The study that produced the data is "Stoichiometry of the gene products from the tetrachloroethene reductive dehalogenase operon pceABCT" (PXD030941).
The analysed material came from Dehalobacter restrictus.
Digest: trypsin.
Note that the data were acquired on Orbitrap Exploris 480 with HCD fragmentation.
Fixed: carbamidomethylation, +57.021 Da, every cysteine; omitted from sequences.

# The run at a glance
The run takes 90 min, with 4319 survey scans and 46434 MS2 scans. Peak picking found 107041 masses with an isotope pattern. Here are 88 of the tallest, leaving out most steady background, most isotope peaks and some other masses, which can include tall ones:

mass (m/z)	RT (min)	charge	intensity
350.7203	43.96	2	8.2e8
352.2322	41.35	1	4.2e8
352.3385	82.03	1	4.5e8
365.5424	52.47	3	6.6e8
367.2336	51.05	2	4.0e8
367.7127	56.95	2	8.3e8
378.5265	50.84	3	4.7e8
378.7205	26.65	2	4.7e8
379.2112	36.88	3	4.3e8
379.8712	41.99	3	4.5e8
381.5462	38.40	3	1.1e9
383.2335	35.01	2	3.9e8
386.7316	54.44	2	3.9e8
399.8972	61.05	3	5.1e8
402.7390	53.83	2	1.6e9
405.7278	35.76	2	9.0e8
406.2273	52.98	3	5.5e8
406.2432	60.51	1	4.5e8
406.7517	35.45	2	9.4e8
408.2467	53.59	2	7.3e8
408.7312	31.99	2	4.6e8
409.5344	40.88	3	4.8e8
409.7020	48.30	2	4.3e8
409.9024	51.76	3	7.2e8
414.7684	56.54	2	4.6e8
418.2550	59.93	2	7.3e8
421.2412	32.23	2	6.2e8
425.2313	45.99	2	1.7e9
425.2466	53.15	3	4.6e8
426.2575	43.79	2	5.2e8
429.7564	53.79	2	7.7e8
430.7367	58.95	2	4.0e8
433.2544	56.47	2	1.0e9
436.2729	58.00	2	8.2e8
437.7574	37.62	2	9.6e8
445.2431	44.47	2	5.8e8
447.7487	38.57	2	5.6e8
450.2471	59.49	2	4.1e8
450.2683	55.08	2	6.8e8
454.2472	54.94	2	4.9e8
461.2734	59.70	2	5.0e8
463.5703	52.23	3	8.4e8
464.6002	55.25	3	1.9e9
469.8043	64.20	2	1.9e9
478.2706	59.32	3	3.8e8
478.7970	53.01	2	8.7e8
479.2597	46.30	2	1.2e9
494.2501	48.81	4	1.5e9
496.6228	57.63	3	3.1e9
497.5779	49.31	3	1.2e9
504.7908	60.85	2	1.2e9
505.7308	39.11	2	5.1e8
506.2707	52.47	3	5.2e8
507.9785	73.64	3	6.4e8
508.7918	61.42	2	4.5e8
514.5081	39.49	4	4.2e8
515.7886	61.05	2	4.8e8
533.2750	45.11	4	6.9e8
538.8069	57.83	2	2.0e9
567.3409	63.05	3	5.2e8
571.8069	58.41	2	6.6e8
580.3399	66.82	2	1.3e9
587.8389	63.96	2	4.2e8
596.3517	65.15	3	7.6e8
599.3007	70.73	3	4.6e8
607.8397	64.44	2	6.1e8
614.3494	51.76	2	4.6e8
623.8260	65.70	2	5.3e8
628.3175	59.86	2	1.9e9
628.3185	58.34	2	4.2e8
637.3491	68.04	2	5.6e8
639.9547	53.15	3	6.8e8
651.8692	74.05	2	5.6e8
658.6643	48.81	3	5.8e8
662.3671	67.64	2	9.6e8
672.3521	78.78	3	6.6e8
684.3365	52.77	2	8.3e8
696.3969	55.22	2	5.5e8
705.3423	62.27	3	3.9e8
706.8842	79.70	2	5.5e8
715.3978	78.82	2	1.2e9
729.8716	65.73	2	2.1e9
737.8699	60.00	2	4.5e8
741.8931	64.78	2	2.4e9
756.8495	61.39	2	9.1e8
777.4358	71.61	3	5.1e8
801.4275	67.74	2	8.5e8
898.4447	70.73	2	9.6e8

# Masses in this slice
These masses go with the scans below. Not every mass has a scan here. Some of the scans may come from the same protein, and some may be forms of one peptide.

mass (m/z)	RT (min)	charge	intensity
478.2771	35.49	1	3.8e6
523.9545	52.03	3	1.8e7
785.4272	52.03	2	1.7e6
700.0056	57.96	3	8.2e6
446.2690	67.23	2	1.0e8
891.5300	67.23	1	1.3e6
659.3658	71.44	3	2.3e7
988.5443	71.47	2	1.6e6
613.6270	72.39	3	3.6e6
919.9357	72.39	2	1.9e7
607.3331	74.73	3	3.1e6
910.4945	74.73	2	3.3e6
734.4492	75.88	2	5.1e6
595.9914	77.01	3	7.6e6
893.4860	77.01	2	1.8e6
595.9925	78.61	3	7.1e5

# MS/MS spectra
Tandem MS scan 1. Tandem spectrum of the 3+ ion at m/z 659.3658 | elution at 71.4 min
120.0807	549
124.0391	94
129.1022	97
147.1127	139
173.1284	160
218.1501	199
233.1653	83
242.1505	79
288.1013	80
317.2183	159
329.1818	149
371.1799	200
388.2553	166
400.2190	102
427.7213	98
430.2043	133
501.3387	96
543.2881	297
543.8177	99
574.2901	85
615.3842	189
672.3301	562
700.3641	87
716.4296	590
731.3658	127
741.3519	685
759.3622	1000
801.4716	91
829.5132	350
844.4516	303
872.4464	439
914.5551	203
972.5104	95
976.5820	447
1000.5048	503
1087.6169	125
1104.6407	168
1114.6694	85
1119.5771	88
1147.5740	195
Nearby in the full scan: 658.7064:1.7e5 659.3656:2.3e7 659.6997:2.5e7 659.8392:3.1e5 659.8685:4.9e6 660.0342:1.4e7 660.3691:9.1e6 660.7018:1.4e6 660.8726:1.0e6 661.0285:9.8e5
Peak assignments:
* 120.0807 = imm(F)
* 129.1022 = y1-H2O
* 147.1127 = y1
* 218.1501 = y2
* 242.1505 = internal IQ
* 317.2183 = y3
* 329.1818 = internal SIQ
* 371.1799 = b7-H2O²⁺
* 388.2553 = y4
* 400.2190 = internal TNLA
* 427.7213 = b8-H2O²⁺
* 430.2043 = b4
* 501.3387 = y5
* 543.2881 = b5
* 543.8177 = y10-H2O²⁺
* 574.2901 = b10²⁺
* 615.3842 = y6
* 672.3301 = b6
* 716.4296 = y7
* 731.3658 = a7
* 741.3519 = b7-H2O
* 759.3622 = b7
* 829.5132 = y8
* 844.4516 = a8
* 872.4464 = b8
* 972.5104 = a9
* 976.5820 = y9
* 1000.5048 = b9
* 1087.6169 = y10-NH3
* 1104.6407 = y10
* 1119.5771 = a10
* 1147.5740 = b10
Top candidate: RGDTLESIQFLTNLAVAK [0.99]
From: RNA-binding protein KhpB (khpB, A0A857DMK8)

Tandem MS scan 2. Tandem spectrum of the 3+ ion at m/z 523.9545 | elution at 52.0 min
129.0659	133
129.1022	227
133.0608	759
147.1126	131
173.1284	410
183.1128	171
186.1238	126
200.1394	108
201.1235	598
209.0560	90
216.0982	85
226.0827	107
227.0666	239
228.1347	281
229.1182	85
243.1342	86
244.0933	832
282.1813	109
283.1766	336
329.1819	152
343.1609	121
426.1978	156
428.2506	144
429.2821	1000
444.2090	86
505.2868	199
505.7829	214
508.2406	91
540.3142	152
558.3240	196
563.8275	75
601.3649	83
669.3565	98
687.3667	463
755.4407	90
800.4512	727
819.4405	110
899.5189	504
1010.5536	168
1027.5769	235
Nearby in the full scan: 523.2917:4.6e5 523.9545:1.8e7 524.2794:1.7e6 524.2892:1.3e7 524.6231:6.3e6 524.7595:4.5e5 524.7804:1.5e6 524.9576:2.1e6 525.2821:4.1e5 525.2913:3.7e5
Peak assignments:
* 129.1022 = y1-H2O
* 147.1126 = y1
* 173.1284 = internal VT-CO
* 183.1128 = internal VT-H2O
* 186.1238 = internal GK
* 200.1394 = internal QV-CO
* 201.1235 = internal VT
* 216.0982 = a2
* 226.0827 = b2-H2O
* 227.0666 = b2-NH3
* 228.1347 = internal QV
* 243.1342 = internal LE
* 244.0933 = b2
* 283.1766 = internal PGK
* 329.1819 = internal QVT
* 343.1609 = b3
* 426.1978 = b4-H2O
* 428.2506 = internal QVTV
* 429.2821 = y4
* 444.2090 = b4
* 505.2868 = y9-H2O²⁺
* 505.7829 = y9-NH3²⁺
* 540.3142 = y5-H2O
* 558.3240 = y5
* 563.8275 = y10²⁺
* 669.3565 = y6-H2O
* 687.3667 = y6
* 800.4512 = y7
* 899.5189 = y8
* 1010.5536 = y9-NH3
* 1027.5769 = y9
Top candidate: DQVTVQVLEEPGKK [0.99]
From: RNA-binding protein KhpB (khpB, A0A857DMK8)

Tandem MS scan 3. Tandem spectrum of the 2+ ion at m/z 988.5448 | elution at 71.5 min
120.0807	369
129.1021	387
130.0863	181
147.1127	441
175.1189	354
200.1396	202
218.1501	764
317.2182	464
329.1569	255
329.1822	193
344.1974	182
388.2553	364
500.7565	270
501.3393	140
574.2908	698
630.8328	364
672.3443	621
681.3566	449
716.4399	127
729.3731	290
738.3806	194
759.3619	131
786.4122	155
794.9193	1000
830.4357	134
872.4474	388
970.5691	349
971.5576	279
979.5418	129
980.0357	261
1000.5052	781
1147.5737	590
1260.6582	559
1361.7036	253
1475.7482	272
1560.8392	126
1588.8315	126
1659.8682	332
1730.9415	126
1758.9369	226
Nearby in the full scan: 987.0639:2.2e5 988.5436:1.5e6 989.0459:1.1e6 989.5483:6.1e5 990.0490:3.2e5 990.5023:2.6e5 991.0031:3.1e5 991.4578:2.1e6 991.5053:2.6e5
Same neutral mass as scan 1, at another charge and at about the same time. The peaks in common include that scan's b9, b10, b10²⁺, y1, y2, y3, y4 and y5.
Peak assignments:
* 120.0807 = imm(F)
* 129.1021 = y1-H2O
* 130.0863 = y1-NH3
* 147.1127 = y1
* 200.1396 = y2-H2O
* 218.1501 = y2
* 317.2182 = y3
* 329.1569 = b3
* 329.1822 = internal SIQ
* 388.2553 = y4
* 500.7565 = b9²⁺
* 501.3393 = y5
* 574.2908 = b10²⁺
* 630.8328 = b11²⁺
* 681.3566 = b12²⁺
* 729.3731 = b13-H2O²⁺
* 738.3806 = b13²⁺
* 759.3619 = b7
* 786.4122 = b14-NH3²⁺
* 794.9193 = b14²⁺
* 830.4357 = b15²⁺
* 872.4474 = b8
* 979.5418 = precursor-H2O²⁺
* 980.0357 = precursor-NH3²⁺
* 1000.5052 = b9
* 1147.5737 = b10
* 1260.6582 = b11
* 1361.7036 = b12
* 1475.7482 = b13
* 1560.8392 = a14
* 1588.8315 = b14
* 1659.8682 = b15
* 1730.9415 = a16
* 1758.9369 = b16
Top candidate: RGDTLESIQFLTNLAVAK [0.99]
From: RNA-binding protein KhpB (khpB, A0A857DMK8)

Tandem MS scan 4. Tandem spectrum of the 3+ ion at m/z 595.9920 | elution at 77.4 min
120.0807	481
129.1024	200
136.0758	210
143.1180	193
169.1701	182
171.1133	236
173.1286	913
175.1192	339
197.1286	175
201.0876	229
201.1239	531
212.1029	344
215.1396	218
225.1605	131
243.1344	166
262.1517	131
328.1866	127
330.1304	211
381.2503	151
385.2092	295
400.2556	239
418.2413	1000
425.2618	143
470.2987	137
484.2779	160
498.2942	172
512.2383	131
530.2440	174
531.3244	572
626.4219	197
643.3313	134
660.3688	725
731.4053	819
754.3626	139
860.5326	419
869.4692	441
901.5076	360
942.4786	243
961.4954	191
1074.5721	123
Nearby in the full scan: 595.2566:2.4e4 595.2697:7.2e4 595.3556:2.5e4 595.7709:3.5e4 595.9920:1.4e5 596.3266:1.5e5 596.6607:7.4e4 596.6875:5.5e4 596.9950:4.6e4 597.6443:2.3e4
Peak assignments:
* 143.1180 = internal LG-CO
* 171.1133 = internal LG
* 173.1286 = a2
* 175.1192 = y1
* 201.0876 = internal EA
* 201.1239 = b2
* 215.1396 = internal IE-CO
* 243.1344 = internal IE
* 262.1517 = y2
* 330.1304 = internal EEA
* 418.2413 = y4
* 512.2383 = b5-H2O
* 530.2440 = b5
* 531.3244 = y5
* 643.3313 = b6
* 660.3688 = y6
* 731.4053 = y7
* 754.3626 = b7-H2O
* 901.5076 = y9
* 942.4786 = b9
Top candidate: TVEEAIELGLAELGVSR [0.99]
From: RNA-binding protein KhpB (khpB, A0A857DMK8)

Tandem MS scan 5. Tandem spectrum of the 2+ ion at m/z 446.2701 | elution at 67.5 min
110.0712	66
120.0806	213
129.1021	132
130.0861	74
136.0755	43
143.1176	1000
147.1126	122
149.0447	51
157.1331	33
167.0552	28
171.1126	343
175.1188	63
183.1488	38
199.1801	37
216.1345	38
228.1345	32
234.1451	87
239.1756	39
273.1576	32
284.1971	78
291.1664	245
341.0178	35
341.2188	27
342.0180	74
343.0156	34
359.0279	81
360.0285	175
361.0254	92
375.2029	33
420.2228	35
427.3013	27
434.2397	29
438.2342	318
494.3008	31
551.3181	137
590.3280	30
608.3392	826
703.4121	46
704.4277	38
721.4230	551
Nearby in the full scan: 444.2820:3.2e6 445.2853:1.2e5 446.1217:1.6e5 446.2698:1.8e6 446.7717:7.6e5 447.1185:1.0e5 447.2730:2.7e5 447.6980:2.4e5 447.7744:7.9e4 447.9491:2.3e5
Peak assignments:
* 120.0806 = imm(F)
* 129.1021 = y1-H2O
* 130.0861 = y1-NH3
* 143.1176 = a2
* 147.1126 = y1
* 171.1126 = b2
* 216.1345 = y2-H2O
* 234.1451 = y2
* 273.1576 = y3-H2O
* 284.1971 = b3
* 291.1664 = y3
* 341.2188 = b4
* 375.2029 = internal GLFG
* 420.2228 = y4-H2O
* 438.2342 = y4
* 551.3181 = y5
* 590.3280 = y6-H2O
* 608.3392 = y6
* 703.4121 = y7-H2O
* 721.4230 = y7
Top candidate: GLLGLFGSK [0.98]
From: RNA-binding protein KhpB (khpB, A0A857DMK8)

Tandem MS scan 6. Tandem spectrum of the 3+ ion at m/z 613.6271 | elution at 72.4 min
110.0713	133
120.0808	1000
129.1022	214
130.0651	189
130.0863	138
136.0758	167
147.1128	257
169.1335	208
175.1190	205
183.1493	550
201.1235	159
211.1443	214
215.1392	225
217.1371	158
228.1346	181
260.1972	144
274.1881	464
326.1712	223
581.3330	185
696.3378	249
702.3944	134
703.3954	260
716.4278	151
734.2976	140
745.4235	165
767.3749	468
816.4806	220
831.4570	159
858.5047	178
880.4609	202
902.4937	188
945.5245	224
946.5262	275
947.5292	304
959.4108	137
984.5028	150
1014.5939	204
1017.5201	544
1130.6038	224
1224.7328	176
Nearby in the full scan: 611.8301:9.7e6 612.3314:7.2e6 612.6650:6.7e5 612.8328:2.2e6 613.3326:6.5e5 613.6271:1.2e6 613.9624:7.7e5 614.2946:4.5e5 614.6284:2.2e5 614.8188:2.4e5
Peak assignments:
* 120.0808 = imm(F)
* 129.1022 = y1-H2O
* 130.0863 = y1-NH3
* 147.1128 = y1
* 228.1346 = b2
* 260.1972 = y2
* 696.3378 = y5
* 734.2976 = b6
* 767.3749 = y6
* 880.4609 = y7
* 959.4108 = b9
Top candidate: INFEDDPGALACEFLK [0.90]
From: RNA-binding protein KhpB (khpB, A0A857DMK8)

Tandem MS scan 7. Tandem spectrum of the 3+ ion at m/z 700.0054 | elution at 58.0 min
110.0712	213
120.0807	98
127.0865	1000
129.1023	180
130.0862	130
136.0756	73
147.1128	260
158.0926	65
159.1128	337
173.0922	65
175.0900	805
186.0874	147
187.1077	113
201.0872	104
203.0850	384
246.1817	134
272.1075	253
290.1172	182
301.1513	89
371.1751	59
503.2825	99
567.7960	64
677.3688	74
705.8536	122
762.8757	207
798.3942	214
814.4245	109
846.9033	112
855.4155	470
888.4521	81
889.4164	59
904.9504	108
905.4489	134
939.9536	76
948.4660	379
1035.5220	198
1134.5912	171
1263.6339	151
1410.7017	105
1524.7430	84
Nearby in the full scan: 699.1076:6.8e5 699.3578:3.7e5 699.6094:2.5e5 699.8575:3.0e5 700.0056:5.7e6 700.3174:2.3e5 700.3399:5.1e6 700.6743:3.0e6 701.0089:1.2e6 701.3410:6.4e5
Peak assignments:
* 120.0807 = imm(F)
* 129.1023 = y1-H2O
* 130.0862 = y1-NH3
* 147.1128 = y1
* 158.0926 = internal NA-CO
* 159.1128 = internal SV-CO
* 175.0900 = a2
* 186.0874 = internal NA
* 187.1077 = internal SV
* 203.0850 = b2
* 246.1817 = y2
* 272.1075 = b3-H2O
* 290.1172 = b3
* 301.1513 = internal SVN
* 371.1751 = b4-H2O
* 503.2825 = y4
* 567.7960 = y9²⁺
* 705.8536 = y11²⁺
* 762.8757 = y12²⁺
* 798.3942 = y13²⁺
* 846.9033 = y14-NH3²⁺
* 855.4155 = y14²⁺
* 888.4521 = y7
* 904.9504 = y15²⁺
* 905.4489 = y15²⁺ M+1
* 939.9536 = y16-NH3²⁺
* 948.4660 = y16²⁺
* 1035.5220 = y8
* 1134.5912 = y9
* 1263.6339 = y10
* 1410.7017 = y11
* 1524.7430 = y12
Top candidate: AMSVNANFEVFNRDEQVK [0.99]
From: RNA-binding protein KhpB (khpB, A0A857DMK8)

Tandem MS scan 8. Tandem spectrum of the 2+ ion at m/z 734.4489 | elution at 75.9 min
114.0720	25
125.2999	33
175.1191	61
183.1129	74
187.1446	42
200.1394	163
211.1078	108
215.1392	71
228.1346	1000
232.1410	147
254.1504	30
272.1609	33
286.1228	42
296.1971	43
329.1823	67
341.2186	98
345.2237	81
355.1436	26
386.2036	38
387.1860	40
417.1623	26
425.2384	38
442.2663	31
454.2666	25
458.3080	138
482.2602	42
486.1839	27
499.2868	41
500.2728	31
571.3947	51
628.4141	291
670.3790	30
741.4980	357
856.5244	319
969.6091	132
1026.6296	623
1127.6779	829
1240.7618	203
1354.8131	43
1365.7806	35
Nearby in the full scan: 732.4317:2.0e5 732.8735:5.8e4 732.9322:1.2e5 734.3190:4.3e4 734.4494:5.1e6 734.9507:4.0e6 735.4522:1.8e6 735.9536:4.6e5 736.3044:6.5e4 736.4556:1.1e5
Peak assignments:
* 175.1191 = y1
* 187.1446 = internal IT-CO
* 200.1394 = a2
* 211.1078 = b2-NH3
* 215.1392 = internal IT
* 228.1346 = b2
* 232.1410 = y2
* 254.1504 = internal ITG-H2O
* 272.1609 = internal ITG
* 329.1823 = internal NIT
* 341.2186 = b3
* 345.2237 = y3
* 386.2036 = internal NITG
* 387.1860 = internal TGLD
* 425.2384 = b4-NH3
* 442.2663 = b4
* 458.3080 = y4
* 482.2602 = b5-NH3
* 499.2868 = b5
* 571.3947 = y5
* 628.4141 = y6
* 741.4980 = y7
* 856.5244 = y8
* 969.6091 = y9
* 1026.6296 = y10
* 1127.6779 = y11
* 1240.7618 = y12
* 1354.8131 = y13
Top candidate: INITGLDLGILIGR [0.99]
From: RNA-binding protein KhpB (khpB, A0A857DMK8)

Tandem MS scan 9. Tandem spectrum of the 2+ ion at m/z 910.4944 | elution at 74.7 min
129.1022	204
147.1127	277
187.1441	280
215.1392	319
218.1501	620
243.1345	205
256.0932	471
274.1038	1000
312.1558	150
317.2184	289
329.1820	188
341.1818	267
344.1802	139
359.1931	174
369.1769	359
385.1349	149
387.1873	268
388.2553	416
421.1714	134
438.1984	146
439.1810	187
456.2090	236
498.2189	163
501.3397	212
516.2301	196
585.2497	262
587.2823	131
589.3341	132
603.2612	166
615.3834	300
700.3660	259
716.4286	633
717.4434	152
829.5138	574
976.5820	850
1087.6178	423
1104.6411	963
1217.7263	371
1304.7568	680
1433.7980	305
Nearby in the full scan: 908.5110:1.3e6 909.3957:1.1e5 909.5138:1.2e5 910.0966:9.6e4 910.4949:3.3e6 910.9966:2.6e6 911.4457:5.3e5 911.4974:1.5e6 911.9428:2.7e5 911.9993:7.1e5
Against scan 3, the neutral mass is about 156.10 Da lighter. Shared peaks include scan 3's y1, y2, y3, y4 and y5. Moved by the same mass: scan 3's b7 to 603.2612 (b6 here).
Peak assignments:
* 129.1022 = y1-H2O
* 147.1127 = y1
* 187.1441 = internal TL-CO
* 215.1392 = internal TL
* 218.1501 = y2
* 243.1345 = internal LE
* 256.0932 = b3-H2O
* 274.1038 = b3
* 317.2184 = y3
* 329.1820 = internal SIQ
* 344.1802 = internal TLE
* 359.1931 = a4
* 369.1769 = b4-H2O
* 387.1873 = b4
* 388.2553 = y4
* 498.2189 = b5-H2O
* 501.3397 = y5
* 516.2301 = b5
* 585.2497 = b6-H2O
* 603.2612 = b6
* 615.3834 = y6
* 716.4286 = y7
* 829.5138 = y8
* 976.5820 = y9
* 1087.6178 = y10-NH3
* 1104.6411 = y10
* 1217.7263 = y11
* 1304.7568 = y12
* 1433.7980 = y13
Top candidate: GDTLESIQFLTNLAVAK [0.99]
From: RNA-binding protein KhpB (khpB, A0A857DMK8)

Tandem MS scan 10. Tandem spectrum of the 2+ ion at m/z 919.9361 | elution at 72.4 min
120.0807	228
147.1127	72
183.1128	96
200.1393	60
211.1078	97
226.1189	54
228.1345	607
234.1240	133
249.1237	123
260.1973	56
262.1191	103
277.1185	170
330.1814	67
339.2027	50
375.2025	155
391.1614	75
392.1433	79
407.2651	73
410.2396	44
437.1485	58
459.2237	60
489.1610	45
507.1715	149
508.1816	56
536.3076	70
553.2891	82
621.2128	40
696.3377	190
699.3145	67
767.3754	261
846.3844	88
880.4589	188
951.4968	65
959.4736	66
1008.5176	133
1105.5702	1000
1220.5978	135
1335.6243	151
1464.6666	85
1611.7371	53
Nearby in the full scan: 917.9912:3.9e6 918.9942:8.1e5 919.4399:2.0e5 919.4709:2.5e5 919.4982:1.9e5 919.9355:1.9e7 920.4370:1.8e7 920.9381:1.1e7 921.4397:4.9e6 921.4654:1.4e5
Same neutral mass as scan 6, at another charge and at about the same time. Shared peaks include that scan's b2, y1, y2, y5, y6 and y7.
Peak assignments:
* 120.0807 = imm(F)
* 147.1127 = y1
* 200.1393 = a2
* 211.1078 = b2-NH3
* 226.1189 = internal PGA
* 228.1345 = b2
* 234.1240 = internal NF-CO
* 249.1237 = internal FE-CO
* 260.1973 = y2
* 262.1191 = internal NF
* 277.1185 = internal FE
* 339.2027 = internal PGAL
* 375.2025 = b3
* 391.1614 = internal NFE
* 392.1433 = internal FED
* 407.2651 = y3
* 410.2396 = internal PGALA
* 437.1485 = internal CEF
* 507.1715 = internal FEDD
* 536.3076 = y4
* 553.2891 = y10²⁺
* 696.3377 = y5
* 767.3754 = y6
* 880.4589 = y7
* 951.4968 = y8
* 1008.5176 = y9
* 1105.5702 = y10
* 1220.5978 = y11
* 1335.6243 = y12
* 1464.6666 = y13
* 1611.7371 = y14
Top candidate: INFEDDPGALACEFLK [0.99]
From: RNA-binding protein KhpB (khpB, A0A857DMK8)

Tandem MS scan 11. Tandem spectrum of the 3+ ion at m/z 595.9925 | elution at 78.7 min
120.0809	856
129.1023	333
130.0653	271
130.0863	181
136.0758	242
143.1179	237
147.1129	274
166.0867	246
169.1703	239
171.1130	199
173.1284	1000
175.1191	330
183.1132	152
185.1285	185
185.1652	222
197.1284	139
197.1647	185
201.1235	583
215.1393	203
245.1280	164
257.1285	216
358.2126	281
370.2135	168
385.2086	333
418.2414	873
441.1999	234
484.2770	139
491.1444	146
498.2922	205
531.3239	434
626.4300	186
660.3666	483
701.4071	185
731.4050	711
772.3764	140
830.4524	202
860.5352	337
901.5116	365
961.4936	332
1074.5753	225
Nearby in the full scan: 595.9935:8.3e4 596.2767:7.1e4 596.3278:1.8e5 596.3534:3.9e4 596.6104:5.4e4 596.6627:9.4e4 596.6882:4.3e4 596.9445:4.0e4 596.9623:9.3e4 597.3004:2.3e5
Same precursor as scan 4. The peaks in common include that scan's b2, y1, y4, y5, y6, y7 and y9.
Peak assignments:
* 143.1179 = internal LG-CO
* 171.1130 = internal LG
* 173.1284 = a2
* 175.1191 = y1
* 183.1132 = b2-H2O
* 185.1285 = internal AI
* 201.1235 = b2
* 245.1280 = y2-NH3
* 418.2414 = y4
* 441.1999 = b4-H2O
* 531.3239 = y5
* 660.3666 = y6
* 731.4050 = y7
* 772.3764 = b7
* 901.5116 = y9
Top candidate: TVEEAIELGLAELGVSR [0.99]
From: RNA-binding protein KhpB (khpB, A0A857DMK8)

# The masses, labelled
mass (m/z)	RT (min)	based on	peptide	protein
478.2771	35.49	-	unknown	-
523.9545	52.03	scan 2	DQVTVQVLEEPGKK	khpB
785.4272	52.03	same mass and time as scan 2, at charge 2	DQVTVQVLEEPGKK	khpB
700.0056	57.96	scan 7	AMSVNANFEVFNRDEQVK	khpB
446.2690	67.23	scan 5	GLLGLFGSK	khpB
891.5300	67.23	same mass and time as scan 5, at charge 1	GLLGLFGSK	khpB
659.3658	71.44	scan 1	RGDTLESIQFLTNLAVAK	khpB
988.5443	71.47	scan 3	RGDTLESIQFLTNLAVAK	khpB
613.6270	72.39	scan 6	INFEDDPGALACEFLK	khpB
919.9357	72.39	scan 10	INFEDDPGALACEFLK	khpB
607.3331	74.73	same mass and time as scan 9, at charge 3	GDTLESIQFLTNLAVAK	khpB
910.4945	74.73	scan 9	GDTLESIQFLTNLAVAK	khpB
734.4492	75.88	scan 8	INITGLDLGILIGR	khpB
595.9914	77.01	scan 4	TVEEAIELGLAELGVSR	khpB
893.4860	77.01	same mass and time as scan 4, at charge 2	TVEEAIELGLAELGVSR	khpB
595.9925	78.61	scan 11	TVEEAIELGLAELGVSR	khpB

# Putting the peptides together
- Scans 1, 2, 3, 4, 5, 6, 7, 8, 9, 10 and 11: 8 peptides of RNA-binding protein KhpB (khpB, A0A857DMK8). These scans cover residues 10-49, 55-70 and 75-124 of its 213 residues.